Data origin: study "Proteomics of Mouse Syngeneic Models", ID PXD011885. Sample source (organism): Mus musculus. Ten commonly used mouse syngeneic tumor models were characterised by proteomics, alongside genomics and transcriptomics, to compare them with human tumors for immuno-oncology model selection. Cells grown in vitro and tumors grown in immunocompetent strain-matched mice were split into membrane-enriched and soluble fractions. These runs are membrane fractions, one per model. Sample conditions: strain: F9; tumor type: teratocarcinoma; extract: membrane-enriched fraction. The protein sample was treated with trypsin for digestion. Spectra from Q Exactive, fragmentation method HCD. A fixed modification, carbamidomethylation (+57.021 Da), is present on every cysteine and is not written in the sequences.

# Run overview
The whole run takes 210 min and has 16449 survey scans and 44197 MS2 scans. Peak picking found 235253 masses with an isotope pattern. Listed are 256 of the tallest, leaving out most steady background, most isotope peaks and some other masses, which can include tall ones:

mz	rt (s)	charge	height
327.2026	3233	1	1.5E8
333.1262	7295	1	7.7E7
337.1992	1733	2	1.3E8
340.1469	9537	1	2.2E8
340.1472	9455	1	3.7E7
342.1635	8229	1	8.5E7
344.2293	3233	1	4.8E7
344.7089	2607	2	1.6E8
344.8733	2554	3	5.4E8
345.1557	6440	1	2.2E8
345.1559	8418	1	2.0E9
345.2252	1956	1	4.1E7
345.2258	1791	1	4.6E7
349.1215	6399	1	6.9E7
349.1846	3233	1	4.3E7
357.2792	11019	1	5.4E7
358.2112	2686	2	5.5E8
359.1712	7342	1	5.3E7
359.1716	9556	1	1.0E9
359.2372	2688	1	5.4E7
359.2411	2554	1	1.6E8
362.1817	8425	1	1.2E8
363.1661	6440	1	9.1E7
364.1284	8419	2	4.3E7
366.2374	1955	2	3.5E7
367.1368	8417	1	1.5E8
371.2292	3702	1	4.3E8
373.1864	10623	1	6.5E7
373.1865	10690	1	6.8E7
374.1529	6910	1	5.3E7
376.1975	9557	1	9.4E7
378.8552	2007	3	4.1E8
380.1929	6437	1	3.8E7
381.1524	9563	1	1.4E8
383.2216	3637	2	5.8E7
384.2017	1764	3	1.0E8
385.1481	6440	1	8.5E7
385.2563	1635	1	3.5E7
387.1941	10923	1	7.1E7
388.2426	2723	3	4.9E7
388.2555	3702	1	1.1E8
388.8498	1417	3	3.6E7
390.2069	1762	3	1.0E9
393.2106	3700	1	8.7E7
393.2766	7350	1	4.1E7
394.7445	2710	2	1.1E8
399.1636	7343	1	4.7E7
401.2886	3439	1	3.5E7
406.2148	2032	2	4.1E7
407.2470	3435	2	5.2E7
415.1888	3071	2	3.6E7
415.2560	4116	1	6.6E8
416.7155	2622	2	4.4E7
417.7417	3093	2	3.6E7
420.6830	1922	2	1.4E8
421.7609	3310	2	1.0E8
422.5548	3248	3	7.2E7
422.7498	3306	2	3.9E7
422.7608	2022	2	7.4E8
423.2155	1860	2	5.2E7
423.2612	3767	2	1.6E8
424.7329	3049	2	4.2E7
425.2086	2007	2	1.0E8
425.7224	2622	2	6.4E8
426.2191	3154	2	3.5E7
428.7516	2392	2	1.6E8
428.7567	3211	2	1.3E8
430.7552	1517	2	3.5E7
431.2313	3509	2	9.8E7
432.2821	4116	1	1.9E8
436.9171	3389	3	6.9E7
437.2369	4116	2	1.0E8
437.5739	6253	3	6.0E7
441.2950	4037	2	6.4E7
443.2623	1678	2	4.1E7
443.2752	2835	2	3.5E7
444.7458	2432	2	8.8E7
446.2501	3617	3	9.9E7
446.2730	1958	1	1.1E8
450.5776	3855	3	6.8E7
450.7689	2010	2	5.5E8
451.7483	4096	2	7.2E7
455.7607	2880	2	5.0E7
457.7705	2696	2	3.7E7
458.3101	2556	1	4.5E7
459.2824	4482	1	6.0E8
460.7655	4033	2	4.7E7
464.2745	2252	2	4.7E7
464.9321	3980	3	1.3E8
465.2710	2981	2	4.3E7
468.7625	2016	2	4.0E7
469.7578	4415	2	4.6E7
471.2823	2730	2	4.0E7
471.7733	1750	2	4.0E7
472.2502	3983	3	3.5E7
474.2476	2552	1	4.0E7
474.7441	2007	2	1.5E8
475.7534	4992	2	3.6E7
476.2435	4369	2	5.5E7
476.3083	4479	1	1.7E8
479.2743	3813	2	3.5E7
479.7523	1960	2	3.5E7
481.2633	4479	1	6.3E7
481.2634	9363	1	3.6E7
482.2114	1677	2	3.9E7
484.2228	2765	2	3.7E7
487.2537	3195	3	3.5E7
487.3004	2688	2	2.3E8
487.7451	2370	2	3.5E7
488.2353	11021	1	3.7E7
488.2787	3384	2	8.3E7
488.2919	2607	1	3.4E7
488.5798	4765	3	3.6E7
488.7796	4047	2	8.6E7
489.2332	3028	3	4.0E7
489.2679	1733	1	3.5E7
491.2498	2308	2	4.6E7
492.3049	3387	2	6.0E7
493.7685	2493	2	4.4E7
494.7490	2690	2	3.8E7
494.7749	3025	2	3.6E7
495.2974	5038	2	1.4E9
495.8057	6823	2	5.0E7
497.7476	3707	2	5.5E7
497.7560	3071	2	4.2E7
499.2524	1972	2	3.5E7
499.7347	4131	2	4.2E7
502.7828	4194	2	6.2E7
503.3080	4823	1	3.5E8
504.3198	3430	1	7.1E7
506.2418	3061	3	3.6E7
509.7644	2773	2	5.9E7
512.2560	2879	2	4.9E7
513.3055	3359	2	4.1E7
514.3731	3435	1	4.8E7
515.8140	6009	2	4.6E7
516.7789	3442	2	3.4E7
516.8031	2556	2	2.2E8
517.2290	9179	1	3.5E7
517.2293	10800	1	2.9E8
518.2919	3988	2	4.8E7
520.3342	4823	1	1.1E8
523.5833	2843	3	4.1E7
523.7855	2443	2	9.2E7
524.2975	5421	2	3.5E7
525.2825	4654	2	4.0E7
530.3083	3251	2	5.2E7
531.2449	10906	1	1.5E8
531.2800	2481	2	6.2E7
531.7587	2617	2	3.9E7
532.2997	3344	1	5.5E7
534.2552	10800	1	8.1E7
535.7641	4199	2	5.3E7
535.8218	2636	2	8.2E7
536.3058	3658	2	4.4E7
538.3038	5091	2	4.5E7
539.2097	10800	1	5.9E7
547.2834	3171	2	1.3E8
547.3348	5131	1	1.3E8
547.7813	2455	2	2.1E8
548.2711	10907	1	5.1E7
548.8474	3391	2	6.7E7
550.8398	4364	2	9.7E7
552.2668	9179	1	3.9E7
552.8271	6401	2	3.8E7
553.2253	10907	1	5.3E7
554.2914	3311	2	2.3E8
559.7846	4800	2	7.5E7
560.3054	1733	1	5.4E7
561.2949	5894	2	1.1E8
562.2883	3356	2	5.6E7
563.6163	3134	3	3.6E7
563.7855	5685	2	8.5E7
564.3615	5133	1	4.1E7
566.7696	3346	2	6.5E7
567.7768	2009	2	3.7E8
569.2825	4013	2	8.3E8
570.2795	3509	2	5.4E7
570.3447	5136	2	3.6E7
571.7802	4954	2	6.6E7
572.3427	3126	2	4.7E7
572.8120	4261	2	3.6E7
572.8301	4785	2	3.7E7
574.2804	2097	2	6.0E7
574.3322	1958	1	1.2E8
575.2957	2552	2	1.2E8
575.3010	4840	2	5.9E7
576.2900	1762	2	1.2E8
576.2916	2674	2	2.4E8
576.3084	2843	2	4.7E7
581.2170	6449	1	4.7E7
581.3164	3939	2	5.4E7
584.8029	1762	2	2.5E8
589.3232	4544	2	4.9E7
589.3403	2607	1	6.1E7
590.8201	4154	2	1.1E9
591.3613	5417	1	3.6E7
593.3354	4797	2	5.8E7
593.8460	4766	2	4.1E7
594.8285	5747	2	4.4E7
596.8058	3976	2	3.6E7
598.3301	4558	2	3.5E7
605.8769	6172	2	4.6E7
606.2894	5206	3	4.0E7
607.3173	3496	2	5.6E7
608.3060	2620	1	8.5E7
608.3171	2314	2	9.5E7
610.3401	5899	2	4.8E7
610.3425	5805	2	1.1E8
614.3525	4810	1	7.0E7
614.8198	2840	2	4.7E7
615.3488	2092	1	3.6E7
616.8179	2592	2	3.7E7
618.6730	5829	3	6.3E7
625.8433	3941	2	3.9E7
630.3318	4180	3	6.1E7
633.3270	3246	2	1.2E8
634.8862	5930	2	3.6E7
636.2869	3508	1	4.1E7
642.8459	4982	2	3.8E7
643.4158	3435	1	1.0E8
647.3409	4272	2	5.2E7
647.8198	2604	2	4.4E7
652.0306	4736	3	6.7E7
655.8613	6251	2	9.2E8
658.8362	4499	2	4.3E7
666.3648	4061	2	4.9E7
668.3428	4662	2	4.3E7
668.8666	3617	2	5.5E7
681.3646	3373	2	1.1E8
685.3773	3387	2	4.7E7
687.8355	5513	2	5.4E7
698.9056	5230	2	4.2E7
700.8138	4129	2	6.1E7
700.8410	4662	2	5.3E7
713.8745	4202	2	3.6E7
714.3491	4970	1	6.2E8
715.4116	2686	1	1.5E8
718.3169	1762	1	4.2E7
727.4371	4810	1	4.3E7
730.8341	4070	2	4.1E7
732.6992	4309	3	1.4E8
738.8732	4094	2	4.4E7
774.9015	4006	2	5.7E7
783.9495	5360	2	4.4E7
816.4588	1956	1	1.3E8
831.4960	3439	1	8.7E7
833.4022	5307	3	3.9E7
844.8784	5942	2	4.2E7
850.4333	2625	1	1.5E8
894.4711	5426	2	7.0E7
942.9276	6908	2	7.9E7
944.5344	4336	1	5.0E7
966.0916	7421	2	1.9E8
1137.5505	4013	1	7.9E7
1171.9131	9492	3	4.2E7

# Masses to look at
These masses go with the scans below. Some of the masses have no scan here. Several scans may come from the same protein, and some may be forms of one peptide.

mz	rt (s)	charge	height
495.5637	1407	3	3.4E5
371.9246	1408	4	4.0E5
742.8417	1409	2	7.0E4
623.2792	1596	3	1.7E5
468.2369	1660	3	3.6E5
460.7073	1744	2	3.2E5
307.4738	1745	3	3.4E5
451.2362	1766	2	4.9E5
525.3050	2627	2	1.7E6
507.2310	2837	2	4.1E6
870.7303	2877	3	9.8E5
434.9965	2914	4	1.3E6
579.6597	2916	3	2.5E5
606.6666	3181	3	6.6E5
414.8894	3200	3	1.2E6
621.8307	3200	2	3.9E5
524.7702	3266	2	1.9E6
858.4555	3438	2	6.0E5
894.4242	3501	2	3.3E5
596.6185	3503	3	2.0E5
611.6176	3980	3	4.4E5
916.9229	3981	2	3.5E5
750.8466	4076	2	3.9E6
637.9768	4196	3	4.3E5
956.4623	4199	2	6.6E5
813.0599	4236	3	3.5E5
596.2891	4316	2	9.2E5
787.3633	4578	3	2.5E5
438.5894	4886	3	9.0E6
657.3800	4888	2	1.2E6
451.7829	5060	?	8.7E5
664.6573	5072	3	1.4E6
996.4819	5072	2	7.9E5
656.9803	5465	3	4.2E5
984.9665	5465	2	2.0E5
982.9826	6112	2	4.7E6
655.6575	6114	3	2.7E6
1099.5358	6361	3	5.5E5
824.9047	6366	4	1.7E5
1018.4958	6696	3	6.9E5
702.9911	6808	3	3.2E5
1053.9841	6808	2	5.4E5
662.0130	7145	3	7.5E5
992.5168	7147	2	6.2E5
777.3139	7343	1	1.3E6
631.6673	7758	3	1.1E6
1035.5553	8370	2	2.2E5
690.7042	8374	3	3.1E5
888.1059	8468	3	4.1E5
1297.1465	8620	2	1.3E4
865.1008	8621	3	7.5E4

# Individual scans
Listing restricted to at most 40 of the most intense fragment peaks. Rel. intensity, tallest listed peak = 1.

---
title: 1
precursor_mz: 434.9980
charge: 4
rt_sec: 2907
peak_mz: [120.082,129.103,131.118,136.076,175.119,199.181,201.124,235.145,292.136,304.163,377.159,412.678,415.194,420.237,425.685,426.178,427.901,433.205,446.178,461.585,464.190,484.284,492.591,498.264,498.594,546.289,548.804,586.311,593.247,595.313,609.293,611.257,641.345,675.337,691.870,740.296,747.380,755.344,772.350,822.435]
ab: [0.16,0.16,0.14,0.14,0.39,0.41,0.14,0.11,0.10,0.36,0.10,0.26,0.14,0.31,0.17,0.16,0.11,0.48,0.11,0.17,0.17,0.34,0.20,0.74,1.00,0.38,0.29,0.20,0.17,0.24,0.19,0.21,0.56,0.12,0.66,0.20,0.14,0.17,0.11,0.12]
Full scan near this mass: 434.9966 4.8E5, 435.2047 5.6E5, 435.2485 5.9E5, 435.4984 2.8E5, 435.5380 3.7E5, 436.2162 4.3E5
Fragment ions:
175.119,y1 +R
586.311,y5
420.237,y7++ +PR
484.284,y8++ +K
548.804,y9++ +E
641.345,y11++ +GQ
427.901,y11+++
691.870,y12++ +T
461.585,y12+++
822.435,y7-NH3
747.380,y13-NH3++
199.181,a2
415.194,int. QTGQ
Peptide candidates:
  LLQTGQEKPRPGAWR | 0.99
From: Large ribosomal subunit protein uL29m (Mrpl47, Q8K2Y7)

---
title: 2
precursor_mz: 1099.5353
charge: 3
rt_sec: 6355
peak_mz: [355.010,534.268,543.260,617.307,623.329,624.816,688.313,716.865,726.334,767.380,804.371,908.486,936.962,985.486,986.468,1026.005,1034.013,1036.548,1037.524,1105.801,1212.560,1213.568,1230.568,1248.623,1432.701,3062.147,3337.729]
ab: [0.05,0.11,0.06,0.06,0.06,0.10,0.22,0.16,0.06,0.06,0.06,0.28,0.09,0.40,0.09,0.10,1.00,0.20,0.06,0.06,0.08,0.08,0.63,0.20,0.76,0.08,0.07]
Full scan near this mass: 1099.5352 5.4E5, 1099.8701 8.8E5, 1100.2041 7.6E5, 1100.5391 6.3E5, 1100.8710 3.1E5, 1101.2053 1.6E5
Fragment ions:
908.486,y8
1036.548,y9 +Q
1248.623,y11 +PD
624.816,y11++
1432.701,y13 +PS
716.865,y13++
767.380,y14++ +T
936.962,y17++ +PNQ
985.486,y18++ +P
1034.013,y19++ +P
688.313,b6
1230.568,b11
1212.560,b11-H2O
534.268,int. PPPNQ
543.260,int. PSNLM
1213.568,b11-H2O M+1
Peptide candidates:
  DKESLDPSNLMPPPNQTPSPDQPFTLSTSR | 0.90
From: Holocytochrome c-type synthase (Hccs, P53702)

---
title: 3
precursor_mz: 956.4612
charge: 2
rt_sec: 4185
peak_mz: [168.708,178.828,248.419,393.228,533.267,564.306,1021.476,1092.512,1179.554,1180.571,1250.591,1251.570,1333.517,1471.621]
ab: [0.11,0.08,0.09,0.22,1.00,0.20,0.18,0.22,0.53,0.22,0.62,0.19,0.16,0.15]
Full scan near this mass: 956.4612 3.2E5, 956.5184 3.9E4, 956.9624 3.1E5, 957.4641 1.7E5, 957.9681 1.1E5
Fragment ions:
533.267,y5
1021.476,y10
1092.512,y11 +A
1179.554,y12 +S
1250.591,y13 +A
Peptide candidates:
  TSSVSSLASACTGGIPSSSR | 0.90
From: Nuclear envelope pore membrane protein POM 121 (Pom121, Q8K3Z9)

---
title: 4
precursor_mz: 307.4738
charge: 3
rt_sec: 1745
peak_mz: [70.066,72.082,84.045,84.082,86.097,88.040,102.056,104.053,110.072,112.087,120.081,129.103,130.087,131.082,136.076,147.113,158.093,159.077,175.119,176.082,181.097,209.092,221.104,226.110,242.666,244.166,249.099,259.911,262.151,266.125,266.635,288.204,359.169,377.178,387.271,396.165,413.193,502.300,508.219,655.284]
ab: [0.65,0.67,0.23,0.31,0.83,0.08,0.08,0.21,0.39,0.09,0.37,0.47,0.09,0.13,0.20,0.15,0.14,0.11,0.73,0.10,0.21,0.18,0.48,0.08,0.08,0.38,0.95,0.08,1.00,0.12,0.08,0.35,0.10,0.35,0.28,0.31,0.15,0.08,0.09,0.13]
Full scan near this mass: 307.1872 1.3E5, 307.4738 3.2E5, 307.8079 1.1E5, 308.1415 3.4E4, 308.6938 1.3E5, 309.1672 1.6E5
Fragment ions:
175.119,y1 +R
262.151,y2 +S
377.178,y3 +D
508.219,y4 +M
655.284,y5 +F
266.125,b2 +QH
413.193,b3 +F
158.093,y1-NH3
359.169,y3-H2O
249.099,b2-NH3
396.165,b3-NH3
84.045,immonium Q-NH3
88.040,immonium D
104.053,immonium M
110.072,immonium H
112.087,immonium R-NH3
120.081,immonium F
Peptide candidates:
  QHFMDSR | 0.99
From: Mitochondrial Rho GTPase 1 (Rhot1, Q8BG51)

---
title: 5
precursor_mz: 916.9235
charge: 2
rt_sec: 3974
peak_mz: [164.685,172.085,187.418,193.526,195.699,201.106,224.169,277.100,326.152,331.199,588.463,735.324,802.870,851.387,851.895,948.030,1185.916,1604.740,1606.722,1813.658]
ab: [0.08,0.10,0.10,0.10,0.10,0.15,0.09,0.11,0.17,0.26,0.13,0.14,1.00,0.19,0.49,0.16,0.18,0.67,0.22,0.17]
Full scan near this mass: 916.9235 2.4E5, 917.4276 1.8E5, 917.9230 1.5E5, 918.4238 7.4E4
Fragment ions:
331.199,y3 +PSK
1604.740,y15
802.870,y15++
851.387,y16++ +P
326.152,b3 +MPP
201.106,a2
Peptide candidates:
  MPPPQAFTCNTADAPSK | 0.90
From: Mitochondrial Rho GTPase 1 (Rhot1, Q8BG51)

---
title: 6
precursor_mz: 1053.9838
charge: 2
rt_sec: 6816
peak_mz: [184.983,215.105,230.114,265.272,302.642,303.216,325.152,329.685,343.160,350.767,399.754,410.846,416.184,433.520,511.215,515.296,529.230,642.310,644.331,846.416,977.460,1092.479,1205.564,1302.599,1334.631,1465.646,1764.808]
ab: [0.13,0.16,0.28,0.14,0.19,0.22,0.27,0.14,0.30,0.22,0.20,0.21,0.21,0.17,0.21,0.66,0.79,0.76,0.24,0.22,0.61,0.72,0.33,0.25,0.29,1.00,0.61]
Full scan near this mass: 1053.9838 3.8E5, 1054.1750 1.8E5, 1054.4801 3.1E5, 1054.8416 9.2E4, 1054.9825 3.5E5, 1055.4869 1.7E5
Fragment ions:
303.216,y2 +RK
515.296,y4 +PD
644.331,y5 +E
846.416,y7 +AM
977.460,y8 +M
1092.479,y9 +D
1205.564,y10 +L
1334.631,y11 +E
1465.646,y12 +M
1764.808,y15 +ADL
215.105,b2 +(+42.01)-AT
343.160,b3 +Q
529.230,b5 +AD
642.310,b6 +L
325.152,b3-H2O
511.215,b5-H2O
230.114,int. TQ
Peptide candidates:
  (+42.01)-ATQADLMELDMAMEPDRK | 0.99
From: Catenin beta-1 (Ctnnb1, Q02248)

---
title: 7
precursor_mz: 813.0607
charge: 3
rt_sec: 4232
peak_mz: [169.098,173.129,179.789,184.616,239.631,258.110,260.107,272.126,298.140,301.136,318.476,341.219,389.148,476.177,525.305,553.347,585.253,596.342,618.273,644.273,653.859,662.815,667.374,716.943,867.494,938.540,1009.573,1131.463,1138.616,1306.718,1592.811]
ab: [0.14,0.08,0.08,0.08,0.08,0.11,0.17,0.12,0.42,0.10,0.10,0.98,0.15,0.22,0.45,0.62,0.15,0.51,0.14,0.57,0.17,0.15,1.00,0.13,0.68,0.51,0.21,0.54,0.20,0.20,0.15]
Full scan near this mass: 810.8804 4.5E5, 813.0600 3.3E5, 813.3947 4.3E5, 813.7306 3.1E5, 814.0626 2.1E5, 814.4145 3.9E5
Fragment ions:
341.219,y3 +PPK
525.305,y5 +PS
596.342,y6 +A
667.374,y7 +A
867.494,y9 +TV
938.540,y10 +A
1009.573,y11 +A
1138.616,y12 +E
1306.718,y14 +PA
653.859,y14++
260.107,b2 +MQ
389.148,b3 +E
476.177,b4 +S
644.273,b6 +PA
1131.463,b11
169.098,int. PA
258.110,int. QE
272.126,int. PSS
298.140,int. EPA
585.253,int. PSSSEP
Peptide candidates:
  MQESPAPSSSEPAEAATVAAPSPPK | 0.99
From: Nuclear envelope pore membrane protein POM 121 (Pom121, Q8K3Z9)

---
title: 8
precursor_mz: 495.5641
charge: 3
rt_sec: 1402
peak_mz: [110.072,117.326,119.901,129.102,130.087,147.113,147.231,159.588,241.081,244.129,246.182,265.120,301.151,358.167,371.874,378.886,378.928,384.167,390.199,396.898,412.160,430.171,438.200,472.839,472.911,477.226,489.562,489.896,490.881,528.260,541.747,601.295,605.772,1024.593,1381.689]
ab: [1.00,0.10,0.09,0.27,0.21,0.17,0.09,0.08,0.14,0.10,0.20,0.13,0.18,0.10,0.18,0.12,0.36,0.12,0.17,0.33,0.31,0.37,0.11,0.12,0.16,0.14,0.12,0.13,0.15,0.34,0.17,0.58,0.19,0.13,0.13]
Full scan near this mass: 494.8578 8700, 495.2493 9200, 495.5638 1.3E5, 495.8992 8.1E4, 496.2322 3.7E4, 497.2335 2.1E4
Fragment ions:
147.113,y1 +K
390.199,y4 +AGD
601.295,y6 +PN
301.151,y6++
528.260,y10++
430.171,b3 +EYH
129.102,y1-H2O
130.087,y1-NH3
244.129,y2-H2O
412.160,b3-H2O
265.120,a2
489.562,parent-H2O+++
110.072,immonium H
489.896,parent-H2O+++ M+1
Peptide candidates:
  EYHPDKNPNAGDK | 0.90
From: DnaJ homolog subfamily A member 2 (Dnaja2, Q9QYJ0)

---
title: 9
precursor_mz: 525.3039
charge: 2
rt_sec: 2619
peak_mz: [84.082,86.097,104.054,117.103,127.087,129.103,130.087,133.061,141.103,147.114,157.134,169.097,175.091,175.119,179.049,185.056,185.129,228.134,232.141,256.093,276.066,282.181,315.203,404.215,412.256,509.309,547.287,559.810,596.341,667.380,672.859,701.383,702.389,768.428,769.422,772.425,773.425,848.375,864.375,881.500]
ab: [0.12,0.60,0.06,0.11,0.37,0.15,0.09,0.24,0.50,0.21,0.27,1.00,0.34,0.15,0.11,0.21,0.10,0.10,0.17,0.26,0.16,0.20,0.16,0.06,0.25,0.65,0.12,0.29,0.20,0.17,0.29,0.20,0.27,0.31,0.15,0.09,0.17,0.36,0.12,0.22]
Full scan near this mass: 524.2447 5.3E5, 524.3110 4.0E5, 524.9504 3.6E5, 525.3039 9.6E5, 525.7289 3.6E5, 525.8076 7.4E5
Fragment ions:
147.114,y1 +K
315.203,y3 +PA
412.256,y4 +P
509.309,y5 +P
596.341,y6 +S
667.380,y7 +A
768.428,y8 +T
169.097,b2 +PA
282.181,b3 +L
129.103,y1-H2O
130.087,y1-NH3
141.103,a2
157.134,int. AL-CO
185.129,int. AL
84.082,immonium K-NH3
86.097,immonium L/I
Peptide candidates:
  PALTASPPPAK | 0.99
From: Nuclear envelope pore membrane protein POM 121 (Pom121, Q8K3Z9)

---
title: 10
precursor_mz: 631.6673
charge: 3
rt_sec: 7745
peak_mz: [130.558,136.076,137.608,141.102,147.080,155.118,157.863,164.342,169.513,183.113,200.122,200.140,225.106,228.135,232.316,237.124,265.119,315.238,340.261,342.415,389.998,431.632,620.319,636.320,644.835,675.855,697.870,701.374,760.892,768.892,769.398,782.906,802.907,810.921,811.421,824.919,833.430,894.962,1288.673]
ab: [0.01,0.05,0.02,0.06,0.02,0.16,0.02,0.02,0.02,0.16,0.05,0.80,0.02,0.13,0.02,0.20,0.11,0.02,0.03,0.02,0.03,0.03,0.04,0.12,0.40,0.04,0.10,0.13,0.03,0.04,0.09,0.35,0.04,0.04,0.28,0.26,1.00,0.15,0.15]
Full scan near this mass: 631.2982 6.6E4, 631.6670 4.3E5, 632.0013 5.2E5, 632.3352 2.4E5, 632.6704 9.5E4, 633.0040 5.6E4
Fragment ions:
1288.673,y11
644.835,y11++
701.374,y12++ +I
833.430,y14++ +YT
228.135,b2 +IN
782.906,b13++
811.421,b14++ +G
636.320,y11-NH3++
824.919,y14-NH3++
802.907,b14-NH3++
200.140,a2
237.124,int. YT-CO
265.119,int. YT
136.076,immonium Y
Peptide candidates:
  INYTINIM(+15.99)ELKTNGPR | 0.80
  anything else | 0.20
From: Glutamate receptor 2 (Gria2, P23819), if the peptide is right

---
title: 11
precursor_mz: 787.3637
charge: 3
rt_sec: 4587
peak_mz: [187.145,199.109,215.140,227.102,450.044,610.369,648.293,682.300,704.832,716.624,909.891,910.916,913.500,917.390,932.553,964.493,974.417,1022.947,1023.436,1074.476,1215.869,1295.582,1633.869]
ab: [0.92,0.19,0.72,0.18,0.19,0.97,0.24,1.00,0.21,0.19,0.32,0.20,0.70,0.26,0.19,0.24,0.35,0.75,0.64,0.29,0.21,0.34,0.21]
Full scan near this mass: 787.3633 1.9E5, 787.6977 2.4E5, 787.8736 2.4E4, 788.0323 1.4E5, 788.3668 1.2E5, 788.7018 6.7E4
Fragment ions:
610.369,y5
964.493,y8 +GCH
1295.582,y11 +SED
648.293,y11++
704.832,y12++ +L
909.891,y15++ +SCY
974.417,y16++ +E
1022.947,y17++ +P
682.300,y17+++
215.140,b2 +TL
187.145,a2
199.109,int. TP
227.102,int. PE
Peptide candidates:
  TLTPESCYLSEDGCHPQPLR | 0.90
From: Protein phosphatase 1 regulatory subunit 15B (Ppp1r15b, Q8BFW3)

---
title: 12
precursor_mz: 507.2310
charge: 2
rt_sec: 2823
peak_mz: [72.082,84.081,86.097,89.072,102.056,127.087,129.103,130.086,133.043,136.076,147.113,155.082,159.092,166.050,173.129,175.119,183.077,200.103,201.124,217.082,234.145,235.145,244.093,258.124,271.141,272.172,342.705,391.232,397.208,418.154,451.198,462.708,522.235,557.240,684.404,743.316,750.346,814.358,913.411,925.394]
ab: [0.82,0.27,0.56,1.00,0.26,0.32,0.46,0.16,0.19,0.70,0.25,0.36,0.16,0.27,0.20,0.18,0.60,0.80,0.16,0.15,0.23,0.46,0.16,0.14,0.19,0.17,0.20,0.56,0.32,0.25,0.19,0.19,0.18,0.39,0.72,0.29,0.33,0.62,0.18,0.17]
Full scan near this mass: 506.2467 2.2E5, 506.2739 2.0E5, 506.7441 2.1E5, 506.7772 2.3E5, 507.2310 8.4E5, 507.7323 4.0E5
Fragment ions:
147.113,y1 +K
234.145,y2 +S
397.208,y3 +Y
557.240,y4 +C
743.316,y5 +W
814.358,y6 +A
200.103,b2 +AQ
271.141,b3 +A
129.103,y1-H2O
130.086,y1-NH3
925.394,y7-NH3
462.708,y7-H2O++
183.077,b2-NH3
418.154,int. AWC
84.081,immonium K-NH3
133.043,immonium C(cam)
136.076,immonium Y
159.092,immonium W
Peptide candidates:
  AQAWCYSK | 0.99
From: Ras-related protein Rab-7a (Rab7a, P51150)

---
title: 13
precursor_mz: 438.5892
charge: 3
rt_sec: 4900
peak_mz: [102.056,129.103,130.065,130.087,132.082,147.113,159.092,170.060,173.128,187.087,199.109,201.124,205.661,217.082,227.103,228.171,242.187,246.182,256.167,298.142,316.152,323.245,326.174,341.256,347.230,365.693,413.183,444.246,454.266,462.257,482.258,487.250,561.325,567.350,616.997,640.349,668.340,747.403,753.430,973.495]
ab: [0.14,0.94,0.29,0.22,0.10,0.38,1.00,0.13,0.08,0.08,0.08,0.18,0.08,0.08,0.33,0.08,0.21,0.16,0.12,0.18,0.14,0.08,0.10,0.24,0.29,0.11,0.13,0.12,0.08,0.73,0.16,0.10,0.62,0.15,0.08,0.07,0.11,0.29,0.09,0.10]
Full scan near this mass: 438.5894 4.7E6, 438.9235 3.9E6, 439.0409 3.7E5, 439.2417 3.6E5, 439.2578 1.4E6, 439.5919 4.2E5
Fragment ions:
147.113,y1 +K
246.182,y2 +V
347.230,y3 +T
462.257,y4 +D
561.325,y5 +V
747.403,y6 +W
973.495,y8 +PE
487.250,y8++
242.187,b2 +LK
341.256,b3 +V
567.350,b5 +PE
753.430,b6 +W
129.103,y1-H2O
130.087,y1-NH3
228.171,y2-H2O
444.246,y4-H2O
365.693,y6-NH3++
323.245,b3-H2O
173.128,int. TV-CO
199.109,int. PE-CO
201.124,int. TV
217.082,int. DT
227.103,int. PE
298.142,int. VDT-H2O
316.152,int. VDT
326.174,int. VPE
413.183,int. PEW
454.266,int. KVPE
102.056,immonium E
159.092,immonium W
Peptide candidates:
  LKVPEWVDTVK | 0.99
From: Small ribosomal subunit protein eS19 (Rps19, Q9CZX8)

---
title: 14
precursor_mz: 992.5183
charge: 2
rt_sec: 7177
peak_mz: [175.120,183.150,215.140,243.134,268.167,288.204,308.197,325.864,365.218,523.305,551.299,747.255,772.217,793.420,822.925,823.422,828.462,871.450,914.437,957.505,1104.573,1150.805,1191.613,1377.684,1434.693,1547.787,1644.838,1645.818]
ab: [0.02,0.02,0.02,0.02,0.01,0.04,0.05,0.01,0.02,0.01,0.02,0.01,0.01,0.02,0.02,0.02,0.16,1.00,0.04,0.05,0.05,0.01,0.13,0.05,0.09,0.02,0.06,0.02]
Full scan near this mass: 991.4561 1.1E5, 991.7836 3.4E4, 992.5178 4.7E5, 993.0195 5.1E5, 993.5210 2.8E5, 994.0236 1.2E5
Fragment ions:
175.120,y1 +R
288.204,y2 +L
828.462,y7
957.505,y8 +E
1104.573,y9 +F
1191.613,y10 +S
1377.684,y11 +W
1434.693,y12 +G
1547.787,y13 +L
1644.838,y14 +P
822.925,y14++
871.450,y15++ +P
243.134,b2 +IE
793.420,b7
215.140,a2
268.167,int. PLG
308.197,int. PPL
365.218,int. PPLG
551.299,int. PPLGW
823.422,y14++ M+1
Peptide candidates:
  IEPPLGWSFEPTNVELR | 0.99
From: BOS complex subunit NOMO1 (Nomo1, Q6GQT9)

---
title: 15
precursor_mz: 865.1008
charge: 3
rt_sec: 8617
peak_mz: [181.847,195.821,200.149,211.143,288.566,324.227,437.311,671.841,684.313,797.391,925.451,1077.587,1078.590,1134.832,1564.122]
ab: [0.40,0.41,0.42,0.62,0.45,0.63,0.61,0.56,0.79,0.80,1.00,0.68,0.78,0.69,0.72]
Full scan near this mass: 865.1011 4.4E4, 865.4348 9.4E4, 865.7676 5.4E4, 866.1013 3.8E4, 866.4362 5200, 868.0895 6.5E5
Fragment ions:
684.313,y5
797.391,y6 +L
925.451,y7 +Q
211.143,b2 +IP
324.227,b3 +L
437.311,b4 +I
1077.587,b10
1078.590,b10 M+1
Peptide candidates:
  IPLIPSTPEEMSEMLQLCSYVR | 0.90
From: Monoacylglycerol lipase ABHD6 (Abhd6, Q8R2Y0)

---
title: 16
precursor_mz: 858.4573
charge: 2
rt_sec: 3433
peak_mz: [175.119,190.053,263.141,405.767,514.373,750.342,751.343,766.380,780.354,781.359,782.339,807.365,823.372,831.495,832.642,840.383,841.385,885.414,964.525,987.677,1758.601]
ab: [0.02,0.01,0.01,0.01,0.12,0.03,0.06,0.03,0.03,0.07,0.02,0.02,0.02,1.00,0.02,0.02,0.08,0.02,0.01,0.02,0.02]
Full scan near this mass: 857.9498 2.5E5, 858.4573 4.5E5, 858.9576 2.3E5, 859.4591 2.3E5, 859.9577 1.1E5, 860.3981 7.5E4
Fragment ions:
175.119,y1 +R
831.495,y7
885.414,b8
Peptide candidates:
  MARQDVSPFGNIPKR | 0.35
  KEIDQEAAVEVSQLR isolated at M+1 | 0.05
  anything else | 0.60
From: Glypican-5 (Gpc5, Q8CAL5), if the peptide is right

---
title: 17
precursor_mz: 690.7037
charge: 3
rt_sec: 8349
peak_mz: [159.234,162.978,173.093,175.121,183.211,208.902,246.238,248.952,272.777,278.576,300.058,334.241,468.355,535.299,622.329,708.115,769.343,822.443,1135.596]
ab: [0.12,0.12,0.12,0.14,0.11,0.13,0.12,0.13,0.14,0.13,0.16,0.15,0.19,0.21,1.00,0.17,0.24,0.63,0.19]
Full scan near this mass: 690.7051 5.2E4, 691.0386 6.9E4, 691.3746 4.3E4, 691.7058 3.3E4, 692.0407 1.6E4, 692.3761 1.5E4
Fragment ions:
175.121,y1 +R
535.299,y5
622.329,y6 +S
822.443,y8 +SL
769.343,b7
173.093,a2
Peptide candidates:
  AEDDQPLPGVLLSLSGGVFR | 0.90
From: BOS complex subunit NOMO1 (Nomo1, Q6GQT9)

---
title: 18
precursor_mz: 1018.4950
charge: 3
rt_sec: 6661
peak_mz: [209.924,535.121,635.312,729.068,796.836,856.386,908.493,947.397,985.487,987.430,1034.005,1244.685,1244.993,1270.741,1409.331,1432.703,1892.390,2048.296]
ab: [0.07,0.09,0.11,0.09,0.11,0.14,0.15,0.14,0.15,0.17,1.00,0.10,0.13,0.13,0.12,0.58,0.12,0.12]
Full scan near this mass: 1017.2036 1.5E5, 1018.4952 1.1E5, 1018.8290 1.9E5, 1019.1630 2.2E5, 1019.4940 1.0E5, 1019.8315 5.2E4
Against scan 2, this peptide measures about 243.12 Da lighter. The peaks in common include that scan's y8, y13, y18++ and y19++. Moved by the same mass: scan 2's b11 to 987.430 (b9 here).
Fragment ions:
908.493,y8
1432.703,y13
985.487,y18++
1034.005,y19++ +P
987.430,b9
635.312,int. PPPNQT
Peptide candidates:
  ESLDPSNLMPPPNQTPSPDQPFTLSTSR | 0.60
  anything else | 0.40
From: Holocytochrome c-type synthase (Hccs, P53702), if the peptide is right

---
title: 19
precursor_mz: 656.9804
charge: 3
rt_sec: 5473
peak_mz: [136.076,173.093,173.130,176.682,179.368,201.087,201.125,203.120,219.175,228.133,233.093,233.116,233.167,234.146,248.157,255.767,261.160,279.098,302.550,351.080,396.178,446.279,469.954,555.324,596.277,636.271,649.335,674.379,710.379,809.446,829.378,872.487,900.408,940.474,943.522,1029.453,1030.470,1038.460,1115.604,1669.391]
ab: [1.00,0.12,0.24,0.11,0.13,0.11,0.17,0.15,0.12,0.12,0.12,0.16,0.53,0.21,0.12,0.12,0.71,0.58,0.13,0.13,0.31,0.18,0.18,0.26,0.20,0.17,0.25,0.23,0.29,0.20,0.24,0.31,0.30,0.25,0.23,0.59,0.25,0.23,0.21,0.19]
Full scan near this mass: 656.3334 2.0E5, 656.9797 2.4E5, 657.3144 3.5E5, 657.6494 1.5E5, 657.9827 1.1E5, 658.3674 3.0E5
Fragment ions:
234.146,y2 +SK
710.379,y6
809.446,y7 +V
940.474,y8 +M
829.378,b7
900.408,b8 +A
1029.453,b9 +E
136.076,immonium Y
Peptide candidates:
  LRGEDEEAEMVVDYVSK | 0.90
From: Mitochondrial 10-formyltetrahydrofolate dehydrogenase (Aldh1l2, Q8K009)

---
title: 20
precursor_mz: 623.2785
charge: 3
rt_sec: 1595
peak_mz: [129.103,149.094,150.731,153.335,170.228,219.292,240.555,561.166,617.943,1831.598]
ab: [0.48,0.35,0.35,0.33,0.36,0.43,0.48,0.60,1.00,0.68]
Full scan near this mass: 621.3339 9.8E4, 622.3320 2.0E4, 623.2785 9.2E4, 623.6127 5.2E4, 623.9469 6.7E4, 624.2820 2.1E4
Fragment ions:
129.103,b2++ +KK
Peptide candidates:
  KKGDAENMVLCDGCDR | 0.60
  anything else | 0.40
From: Bromodomain adjacent to zinc finger domain protein 1A (Baz1a, O88379), if the peptide is right

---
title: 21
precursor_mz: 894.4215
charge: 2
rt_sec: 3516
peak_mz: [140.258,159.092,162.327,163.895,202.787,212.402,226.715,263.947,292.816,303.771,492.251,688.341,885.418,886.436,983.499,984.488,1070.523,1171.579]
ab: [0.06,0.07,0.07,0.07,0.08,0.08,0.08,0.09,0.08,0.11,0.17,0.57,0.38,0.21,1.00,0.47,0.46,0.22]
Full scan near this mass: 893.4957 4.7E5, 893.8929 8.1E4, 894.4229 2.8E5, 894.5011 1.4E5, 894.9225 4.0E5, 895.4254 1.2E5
Fragment ions:
688.341,y7
886.436,y9 +PT
983.499,y10 +P
492.251,y10++
1070.523,y11 +S
1171.579,y12 +T
885.418,parent-H2O++
159.092,immonium W
Peptide candidates:
  QQSSWTSPPTPGSSGQR | 0.90
From: Nuclear envelope pore membrane protein POM 121 (Pom121, Q8K3Z9)

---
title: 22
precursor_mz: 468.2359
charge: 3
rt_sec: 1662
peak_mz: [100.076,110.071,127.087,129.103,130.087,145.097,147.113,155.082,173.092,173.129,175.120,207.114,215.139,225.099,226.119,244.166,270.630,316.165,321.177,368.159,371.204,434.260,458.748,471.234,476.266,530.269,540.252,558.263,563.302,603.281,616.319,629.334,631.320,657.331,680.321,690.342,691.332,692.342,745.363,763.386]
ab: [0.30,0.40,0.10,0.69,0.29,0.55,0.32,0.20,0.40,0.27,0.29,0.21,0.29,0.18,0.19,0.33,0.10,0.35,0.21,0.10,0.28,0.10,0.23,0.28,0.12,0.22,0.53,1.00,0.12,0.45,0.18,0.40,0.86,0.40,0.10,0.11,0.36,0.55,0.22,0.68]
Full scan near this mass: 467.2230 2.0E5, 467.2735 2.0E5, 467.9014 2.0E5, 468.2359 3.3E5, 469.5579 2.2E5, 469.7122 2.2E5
Fragment ions:
147.113,y1 +K
371.204,y3 +SH
631.320,y5 +PY
316.165,y5++
745.363,y6 +N
471.234,b5
558.263,b6 +S
657.331,b7 +V
129.103,y1-H2O
130.087,y1-NH3
540.252,b6-H2O
270.630,b6-H2O++
530.269,a6
629.334,a7
110.071,immonium H
Peptide candidates:
  RGGEASVNPYSHK isolated at M+1 | 0.99
From: Palmitoyltransferase ZDHHC18 (Zdhhc18, Q5Y5T2)

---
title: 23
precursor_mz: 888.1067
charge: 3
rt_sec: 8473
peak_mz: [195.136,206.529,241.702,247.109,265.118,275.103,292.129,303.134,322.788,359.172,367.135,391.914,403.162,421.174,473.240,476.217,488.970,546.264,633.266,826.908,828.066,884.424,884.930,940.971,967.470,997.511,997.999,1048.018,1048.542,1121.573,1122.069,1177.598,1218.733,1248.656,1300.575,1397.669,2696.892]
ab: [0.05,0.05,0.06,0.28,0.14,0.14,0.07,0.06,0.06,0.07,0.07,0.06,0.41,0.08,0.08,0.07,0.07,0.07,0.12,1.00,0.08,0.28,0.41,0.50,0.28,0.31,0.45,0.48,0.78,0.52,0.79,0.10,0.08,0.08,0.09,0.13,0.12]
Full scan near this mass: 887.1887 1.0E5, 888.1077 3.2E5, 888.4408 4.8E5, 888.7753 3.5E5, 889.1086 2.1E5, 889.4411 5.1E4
Fragment ions:
476.217,y3 +WDR
967.470,y8
1300.575,y11 +AFD
1397.669,y12 +P
826.908,y14++ +VR
884.424,y15++ +D
940.971,y16++ +L
997.511,y17++ +I
1048.018,y18++ +T
1121.573,y19++ +F
421.174,b3 +EYQ
275.103,b2-H2O
403.162,b3-H2O
265.118,a2
292.129,int. YQ
884.930,y15++ M+1
1122.069,y19++ M+1
Peptide candidates:
  EYQFTILDVRPAFDSFSAVWDR | 0.90
From: Holocytochrome c-type synthase (Hccs, P53702)

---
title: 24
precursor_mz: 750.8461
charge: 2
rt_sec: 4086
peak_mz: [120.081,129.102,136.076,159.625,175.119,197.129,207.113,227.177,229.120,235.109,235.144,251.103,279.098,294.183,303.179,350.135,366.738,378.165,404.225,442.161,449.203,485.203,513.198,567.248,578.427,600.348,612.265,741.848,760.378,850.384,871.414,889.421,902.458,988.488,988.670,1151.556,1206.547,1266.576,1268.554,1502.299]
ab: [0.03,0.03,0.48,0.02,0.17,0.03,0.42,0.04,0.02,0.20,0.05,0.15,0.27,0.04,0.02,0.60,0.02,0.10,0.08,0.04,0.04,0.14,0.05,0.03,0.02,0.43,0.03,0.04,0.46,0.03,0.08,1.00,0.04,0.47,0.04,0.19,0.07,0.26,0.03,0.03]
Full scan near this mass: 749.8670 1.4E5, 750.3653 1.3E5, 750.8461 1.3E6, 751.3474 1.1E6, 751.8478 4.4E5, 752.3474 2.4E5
Fragment ions:
175.119,y1 +R
303.179,y3 +GA
404.225,y4 +T
600.348,y6 +PV
760.378,y7 +C
889.421,y8 +E
988.488,y9 +V
1151.556,y10 +Y
1266.576,y11 +D
235.109,b2 +AY
350.135,b3 +D
513.198,b4 +Y
612.265,b5 +V
871.414,y8-H2O
207.113,a2
485.203,a4
197.129,int. PV
229.120,int. VE
251.103,int. YD-CO
279.098,int. YD
378.165,int. DYV
442.161,int. YDY
136.076,immonium Y
Peptide candidates:
  AYDYVECPVTGAR | 0.99
From: Holocytochrome c-type synthase (Hccs, P53702)

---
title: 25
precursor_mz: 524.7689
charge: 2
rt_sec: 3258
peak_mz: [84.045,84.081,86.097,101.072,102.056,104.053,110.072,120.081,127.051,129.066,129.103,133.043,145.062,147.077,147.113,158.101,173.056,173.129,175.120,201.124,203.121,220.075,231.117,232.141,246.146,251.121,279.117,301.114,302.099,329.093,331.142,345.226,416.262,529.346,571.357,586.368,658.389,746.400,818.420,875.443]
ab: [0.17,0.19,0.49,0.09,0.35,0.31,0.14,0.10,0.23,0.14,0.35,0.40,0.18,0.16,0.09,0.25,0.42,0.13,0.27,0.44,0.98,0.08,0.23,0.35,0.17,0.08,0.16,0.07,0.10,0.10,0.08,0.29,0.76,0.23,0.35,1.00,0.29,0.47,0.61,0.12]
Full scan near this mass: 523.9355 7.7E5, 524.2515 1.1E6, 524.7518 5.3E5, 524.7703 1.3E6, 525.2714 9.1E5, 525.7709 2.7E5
Fragment ions:
175.120,y1 +R
571.357,y5
658.389,y6 +S
818.420,y7 +C
231.117,b2 +MV
203.121,a2
104.053,immonium M
133.043,immonium C(cam)
Peptide candidates:
  MVCSPVTVR | 0.99
From: Nuclear envelope pore membrane protein POM 121 (Pom121, Q8K3Z9)
Looks chimeric with: GDECGLALGR, 2+, precursor 524.25. Ions: b2 173.056, y2 232.141, b3 302.099, y3 345.226, y4 416.262, y5 529.346, y6 586.368, y7 746.400, y8 875.443

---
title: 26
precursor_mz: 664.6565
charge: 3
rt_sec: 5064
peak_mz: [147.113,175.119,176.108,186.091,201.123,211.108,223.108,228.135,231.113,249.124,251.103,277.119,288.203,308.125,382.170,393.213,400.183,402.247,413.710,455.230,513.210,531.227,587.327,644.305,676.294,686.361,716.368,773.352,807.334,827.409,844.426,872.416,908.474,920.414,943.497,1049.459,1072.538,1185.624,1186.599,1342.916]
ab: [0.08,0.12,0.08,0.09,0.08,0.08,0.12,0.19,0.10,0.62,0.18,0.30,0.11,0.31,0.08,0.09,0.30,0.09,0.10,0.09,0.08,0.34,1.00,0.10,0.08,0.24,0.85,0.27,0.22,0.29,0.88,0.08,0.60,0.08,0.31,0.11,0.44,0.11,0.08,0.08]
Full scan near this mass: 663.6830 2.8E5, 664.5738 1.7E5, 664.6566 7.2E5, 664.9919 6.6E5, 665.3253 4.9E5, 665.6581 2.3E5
Fragment ions:
175.119,y1 +R
288.203,y2 +L
402.247,y3 +N
587.327,y5 +GQ
716.368,y6 +E
844.426,y7 +Q
943.497,y8 +V
1072.538,y9 +E
1185.624,y10 +I
277.119,b2 +FE
676.294,b6
807.334,b7 +M
920.414,b8 +I
1049.459,b9 +E
413.710,y7-H2O++
249.124,a2
228.135,int. VQ
400.183,int. PSSQ
531.227,int. PSSQM
644.305,int. PSSQMI
Peptide candidates:
  FEPSSQMIEVQEGQNLR | 0.99
From: BOS complex subunit NOMO1 (Nomo1, Q6GQT9)

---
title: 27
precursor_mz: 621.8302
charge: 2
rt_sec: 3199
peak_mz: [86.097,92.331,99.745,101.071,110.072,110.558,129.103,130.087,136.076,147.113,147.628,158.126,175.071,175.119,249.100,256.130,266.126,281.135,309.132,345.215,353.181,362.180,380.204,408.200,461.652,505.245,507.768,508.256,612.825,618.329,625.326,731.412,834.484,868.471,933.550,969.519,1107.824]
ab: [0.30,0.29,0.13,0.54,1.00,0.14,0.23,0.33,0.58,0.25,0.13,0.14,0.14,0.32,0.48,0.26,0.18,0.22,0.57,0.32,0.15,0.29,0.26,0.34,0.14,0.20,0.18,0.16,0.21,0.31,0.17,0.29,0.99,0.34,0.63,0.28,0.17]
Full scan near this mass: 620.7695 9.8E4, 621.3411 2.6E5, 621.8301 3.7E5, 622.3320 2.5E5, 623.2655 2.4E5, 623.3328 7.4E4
Fragment ions:
147.113,y1 +K
345.215,y3 +PT
505.245,y4 +C
618.329,y5 +L
731.412,y6 +L
868.471,y7 +H
969.519,y8 +T
175.071,b2 +SS
625.326,b6
129.103,y1-H2O
130.087,y1-NH3
256.130,b3-H2O
612.825,parent-H2O++
86.097,immonium L/I
110.072,immonium H
Peptide candidates:
  SSVTHLLCPTK | 0.99
From: Sodium-coupled neutral amino acid symporter 2 (Slc38a2, Q8CFE6)
Looks chimeric with: GGGHVAQIYAIR, 2+, precursor 621.34. Ions: y1 175.119, b4 309.132, b5 408.200, y7 834.484, y8 933.550

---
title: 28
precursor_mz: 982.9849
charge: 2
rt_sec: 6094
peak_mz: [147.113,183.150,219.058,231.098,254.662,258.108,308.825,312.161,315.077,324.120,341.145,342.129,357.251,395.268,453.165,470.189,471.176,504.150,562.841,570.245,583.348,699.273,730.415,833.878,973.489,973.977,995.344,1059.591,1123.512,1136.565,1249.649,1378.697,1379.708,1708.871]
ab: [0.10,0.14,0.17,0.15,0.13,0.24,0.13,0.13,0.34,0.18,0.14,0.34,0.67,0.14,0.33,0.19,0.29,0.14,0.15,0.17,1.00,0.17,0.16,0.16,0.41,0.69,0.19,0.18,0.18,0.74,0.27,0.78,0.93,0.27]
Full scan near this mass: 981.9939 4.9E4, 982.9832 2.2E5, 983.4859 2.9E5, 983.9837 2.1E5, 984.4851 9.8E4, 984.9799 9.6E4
Fragment ions:
147.113,y1 +K
357.251,y3 +PI
583.348,y5 +PE
730.415,y6 +F
1136.565,y9 +YNE
1249.649,y10 +L
1378.697,y11 +E
258.108,b2 +QE
341.145,b3-H2O
342.129,b3-NH3
470.189,b4-H2O
471.176,b4-NH3
570.245,b5-NH3
973.977,parent-H2O++
231.098,int. ET
1379.708,y11 M+1
Peptide candidates:
  QETEVELYNEFPEPIK | 0.99
From: Ras-related protein Rab-7a (Rab7a, P51150)

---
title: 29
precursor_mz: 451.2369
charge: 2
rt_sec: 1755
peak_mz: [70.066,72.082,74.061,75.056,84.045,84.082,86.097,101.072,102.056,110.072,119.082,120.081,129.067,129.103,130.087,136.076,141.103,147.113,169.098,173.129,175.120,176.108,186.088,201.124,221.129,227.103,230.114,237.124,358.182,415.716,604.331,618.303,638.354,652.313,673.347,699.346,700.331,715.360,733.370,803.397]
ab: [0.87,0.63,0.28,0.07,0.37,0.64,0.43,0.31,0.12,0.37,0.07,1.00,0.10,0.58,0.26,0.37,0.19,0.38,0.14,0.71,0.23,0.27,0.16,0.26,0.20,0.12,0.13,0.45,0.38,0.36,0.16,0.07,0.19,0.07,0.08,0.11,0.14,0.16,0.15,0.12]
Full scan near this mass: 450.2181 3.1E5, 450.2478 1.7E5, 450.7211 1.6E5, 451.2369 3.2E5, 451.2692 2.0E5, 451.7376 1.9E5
Fragment ions:
147.113,y1 +K
604.331,y6
733.370,y7 +E
415.716,y8++ +P
169.098,b2 +AP
129.103,y1-H2O
130.087,y1-NH3
201.124,y2-NH3
715.360,y7-H2O
358.182,y7-H2O++
141.103,a2
70.066,immonium P
72.082,immonium V
84.045,immonium E-H2O
84.082,immonium K-NH3
102.056,immonium E
Peptide candidates:
  APEVSEAAK | 0.99
From: Melanoma-associated antigen D1 (Maged2, Q9ER67)

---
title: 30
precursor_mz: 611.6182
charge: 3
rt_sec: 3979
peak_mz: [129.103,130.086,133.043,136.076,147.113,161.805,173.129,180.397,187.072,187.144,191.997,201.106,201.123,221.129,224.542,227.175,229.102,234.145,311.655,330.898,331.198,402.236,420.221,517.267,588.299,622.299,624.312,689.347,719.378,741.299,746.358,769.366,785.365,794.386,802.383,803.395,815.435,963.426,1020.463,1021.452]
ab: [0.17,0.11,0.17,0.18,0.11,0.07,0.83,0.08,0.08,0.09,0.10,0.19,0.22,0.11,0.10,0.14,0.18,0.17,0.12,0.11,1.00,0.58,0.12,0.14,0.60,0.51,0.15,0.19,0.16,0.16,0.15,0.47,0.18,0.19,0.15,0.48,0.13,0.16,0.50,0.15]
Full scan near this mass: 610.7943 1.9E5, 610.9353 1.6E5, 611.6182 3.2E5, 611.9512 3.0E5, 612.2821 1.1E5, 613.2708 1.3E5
Fragment ions:
147.113,y1 +K
234.145,y2 +S
331.198,y3 +P
402.236,y4 +A
517.267,y5 +D
588.299,y6 +A
689.347,y7 +T
803.395,y8 +N
963.426,y9 +C
229.102,b2 +MP
622.299,b6
769.366,b7 +F
129.103,y1-H2O
130.086,y1-NH3
201.106,a2
187.072,int. AD
133.043,immonium C(cam)
Peptide candidates:
  MPPPQAFTCNTADAPSK | 0.99
From: Mitochondrial Rho GTPase 1 (Rhot1, Q8BG51)

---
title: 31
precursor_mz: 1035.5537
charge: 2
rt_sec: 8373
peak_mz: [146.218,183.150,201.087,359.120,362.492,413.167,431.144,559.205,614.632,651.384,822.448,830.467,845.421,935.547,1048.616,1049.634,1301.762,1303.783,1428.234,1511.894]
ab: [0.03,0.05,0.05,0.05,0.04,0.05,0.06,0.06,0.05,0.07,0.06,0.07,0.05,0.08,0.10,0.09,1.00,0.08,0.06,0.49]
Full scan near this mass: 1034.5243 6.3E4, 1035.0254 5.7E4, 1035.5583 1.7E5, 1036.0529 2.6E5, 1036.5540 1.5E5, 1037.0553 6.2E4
Fragment ions:
822.448,y8
1048.616,y10 +LL
1301.762,y13 +PGV
651.384,y13++
1511.894,y15 +PL
201.087,b2 +AE
431.144,b4 +DD
559.205,b5 +Q
359.120,int. DDQ
Peptide candidates:
  AEDDQPLPGVLLSLSGGVFR | 0.90
From: BOS complex subunit NOMO1 (Nomo1, Q6GQT9)

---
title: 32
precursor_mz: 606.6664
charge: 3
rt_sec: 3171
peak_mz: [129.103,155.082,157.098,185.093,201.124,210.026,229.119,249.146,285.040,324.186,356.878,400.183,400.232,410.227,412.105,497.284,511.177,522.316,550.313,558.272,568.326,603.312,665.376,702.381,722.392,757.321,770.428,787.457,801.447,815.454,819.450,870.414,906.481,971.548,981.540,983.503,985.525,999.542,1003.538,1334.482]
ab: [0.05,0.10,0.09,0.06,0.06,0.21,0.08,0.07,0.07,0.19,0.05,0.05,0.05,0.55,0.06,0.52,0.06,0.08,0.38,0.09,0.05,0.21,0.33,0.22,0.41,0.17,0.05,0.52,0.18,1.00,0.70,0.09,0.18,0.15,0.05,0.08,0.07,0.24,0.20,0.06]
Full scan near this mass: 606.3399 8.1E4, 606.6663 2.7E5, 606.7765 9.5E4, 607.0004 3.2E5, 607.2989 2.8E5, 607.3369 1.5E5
Fragment ions:
400.232,y4
497.284,y5 +P
249.146,y5++
568.326,y6 +A
665.376,y7 +P
722.392,y8 +G
819.450,y9 +P
410.227,y9++
906.481,y10 +S
1003.538,y11 +P
550.313,b6
324.186,b7++ +P
815.454,b9 +PA
999.542,b11 +PS
985.525,y11-H2O
981.540,b11-H2O
522.316,a6
787.457,a9
971.548,a11
155.082,int. PG
157.098,int. PS-CO
185.093,int. PS
Peptide candidates:
  RPGPAAPPAPSPGPAPGAPR | 0.99
From: Palmitoyltransferase ZDHHC18 (Zdhhc18, Q5Y5T2)

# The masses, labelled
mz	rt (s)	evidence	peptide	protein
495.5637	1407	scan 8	EYHPDKNPNAGDK	Dnaja2
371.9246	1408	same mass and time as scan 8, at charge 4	EYHPDKNPNAGDK	Dnaja2
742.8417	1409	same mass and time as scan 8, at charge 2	EYHPDKNPNAGDK	Dnaja2
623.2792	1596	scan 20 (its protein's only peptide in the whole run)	KKGDAENMVLCDGCDR (uncertain)	Baz1a, if the peptide is right (rests on one peptide)
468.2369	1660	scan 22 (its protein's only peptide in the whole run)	RGGEASVNPYSHK isolated at M+1	Zdhhc18 (rests on one peptide)
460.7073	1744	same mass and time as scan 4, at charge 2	QHFMDSR	Rhot1
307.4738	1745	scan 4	QHFMDSR	Rhot1
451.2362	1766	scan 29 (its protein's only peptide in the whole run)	APEVSEAAK	Maged2 (rests on one peptide)
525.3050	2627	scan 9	PALTASPPPAK	Pom121
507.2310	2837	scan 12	AQAWCYSK	Rab7a
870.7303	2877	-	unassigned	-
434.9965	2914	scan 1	LLQTGQEKPRPGAWR	Mrpl47
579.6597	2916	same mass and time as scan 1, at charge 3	LLQTGQEKPRPGAWR	Mrpl47
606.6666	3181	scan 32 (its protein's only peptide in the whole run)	RPGPAAPPAPSPGPAPGAPR	Zdhhc18 (rests on one peptide)
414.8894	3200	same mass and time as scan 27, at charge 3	SSVTHLLCPTK	Slc38a2
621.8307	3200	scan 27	SSVTHLLCPTK	Slc38a2
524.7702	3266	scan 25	MVCSPVTVR	Pom121
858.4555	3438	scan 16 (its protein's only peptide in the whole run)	MARQDVSPFGNIPKR (only a guess)	Gpc5, if the peptide is right (rests on one peptide)
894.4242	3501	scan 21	QQSSWTSPPTPGSSGQR	Pom121
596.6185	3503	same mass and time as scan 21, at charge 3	QQSSWTSPPTPGSSGQR	Pom121
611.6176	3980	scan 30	MPPPQAFTCNTADAPSK	Rhot1
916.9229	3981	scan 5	MPPPQAFTCNTADAPSK	Rhot1
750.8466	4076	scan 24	AYDYVECPVTGAR	Hccs
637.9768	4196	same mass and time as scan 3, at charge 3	TSSVSSLASACTGGIPSSSR	Pom121
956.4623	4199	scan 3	TSSVSSLASACTGGIPSSSR	Pom121
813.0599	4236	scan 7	MQESPAPSSSEPAEAATVAAPSPPK	Pom121
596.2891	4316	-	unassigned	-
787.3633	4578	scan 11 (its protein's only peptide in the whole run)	TLTPESCYLSEDGCHPQPLR	Ppp1r15b (rests on one peptide)
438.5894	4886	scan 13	LKVPEWVDTVK	Rps19
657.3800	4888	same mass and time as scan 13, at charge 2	LKVPEWVDTVK	Rps19
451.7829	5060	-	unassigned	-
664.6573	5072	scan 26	FEPSSQMIEVQEGQNLR	Nomo1
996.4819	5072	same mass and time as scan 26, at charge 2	FEPSSQMIEVQEGQNLR	Nomo1
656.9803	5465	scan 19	LRGEDEEAEMVVDYVSK	Aldh1l2
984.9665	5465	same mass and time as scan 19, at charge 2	LRGEDEEAEMVVDYVSK	Aldh1l2
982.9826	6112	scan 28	QETEVELYNEFPEPIK	Rab7a
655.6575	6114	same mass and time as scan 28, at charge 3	QETEVELYNEFPEPIK	Rab7a
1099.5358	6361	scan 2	DKESLDPSNLMPPPNQTPSPDQPFTLSTSR	Hccs
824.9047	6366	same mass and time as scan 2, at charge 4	DKESLDPSNLMPPPNQTPSPDQPFTLSTSR	Hccs
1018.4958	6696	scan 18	ESLDPSNLMPPPNQTPSPDQPFTLSTSR (uncertain)	Hccs, if the peptide is right
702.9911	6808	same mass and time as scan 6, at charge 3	(+42.01)-ATQADLMELDMAMEPDRK	Ctnnb1
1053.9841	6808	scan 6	(+42.01)-ATQADLMELDMAMEPDRK	Ctnnb1
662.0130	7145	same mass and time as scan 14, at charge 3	IEPPLGWSFEPTNVELR	Nomo1
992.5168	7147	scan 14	IEPPLGWSFEPTNVELR	Nomo1
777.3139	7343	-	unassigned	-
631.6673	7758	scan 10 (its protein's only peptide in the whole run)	INYTINIM(+15.99)ELKTNGPR (uncertain)	Gria2, if the peptide is right (rests on one peptide)
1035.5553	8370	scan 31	AEDDQPLPGVLLSLSGGVFR	Nomo1
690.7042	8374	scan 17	AEDDQPLPGVLLSLSGGVFR	Nomo1
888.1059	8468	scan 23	EYQFTILDVRPAFDSFSAVWDR	Hccs
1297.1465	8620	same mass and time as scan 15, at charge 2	IPLIPSTPEEMSEMLQLCSYVR	Abhd6
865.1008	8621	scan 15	IPLIPSTPEEMSEMLQLCSYVR	Abhd6

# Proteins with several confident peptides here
- Scans 2, 23 and 24: 3 peptides of Holocytochrome c-type synthase (Hccs, P53702). These scans cover residues 64-76, 79-108 and 241-262 of its 272 residues. Scan 18 may belong here too.
- Scans 3, 7, 9, 21 and 25: 5 peptides of Nuclear envelope pore membrane protein POM 121 (Pom121, Q8K3Z9). These scans cover residues 94-104, 241-249, 365-384, 463-479 and 579-603 of its 1200 residues.
- Scans 4, 5 and 30: 2 peptides of Mitochondrial Rho GTPase 1 (Rhot1, Q8BG51). These scans cover residues 526-532 and 564-580 of its 631 residues.
- Scans 12 and 28: 2 peptides of Ras-related protein Rab-7a (Rab7a, P51150). These scans cover residues 139-146 and 176-191 of its 207 residues.
- Scans 14, 17, 26 and 31: 3 peptides of BOS complex subunit NOMO1 (Nomo1, Q6GQT9). These scans cover residues 84-100, 876-895 and 927-943 of its 1214 residues.
- Scans 22 and 32: 2 peptides of Palmitoyltransferase ZDHHC18 (Zdhhc18, Q5Y5T2). These scans cover residues 24-43 and 313-325 of its 380 residues.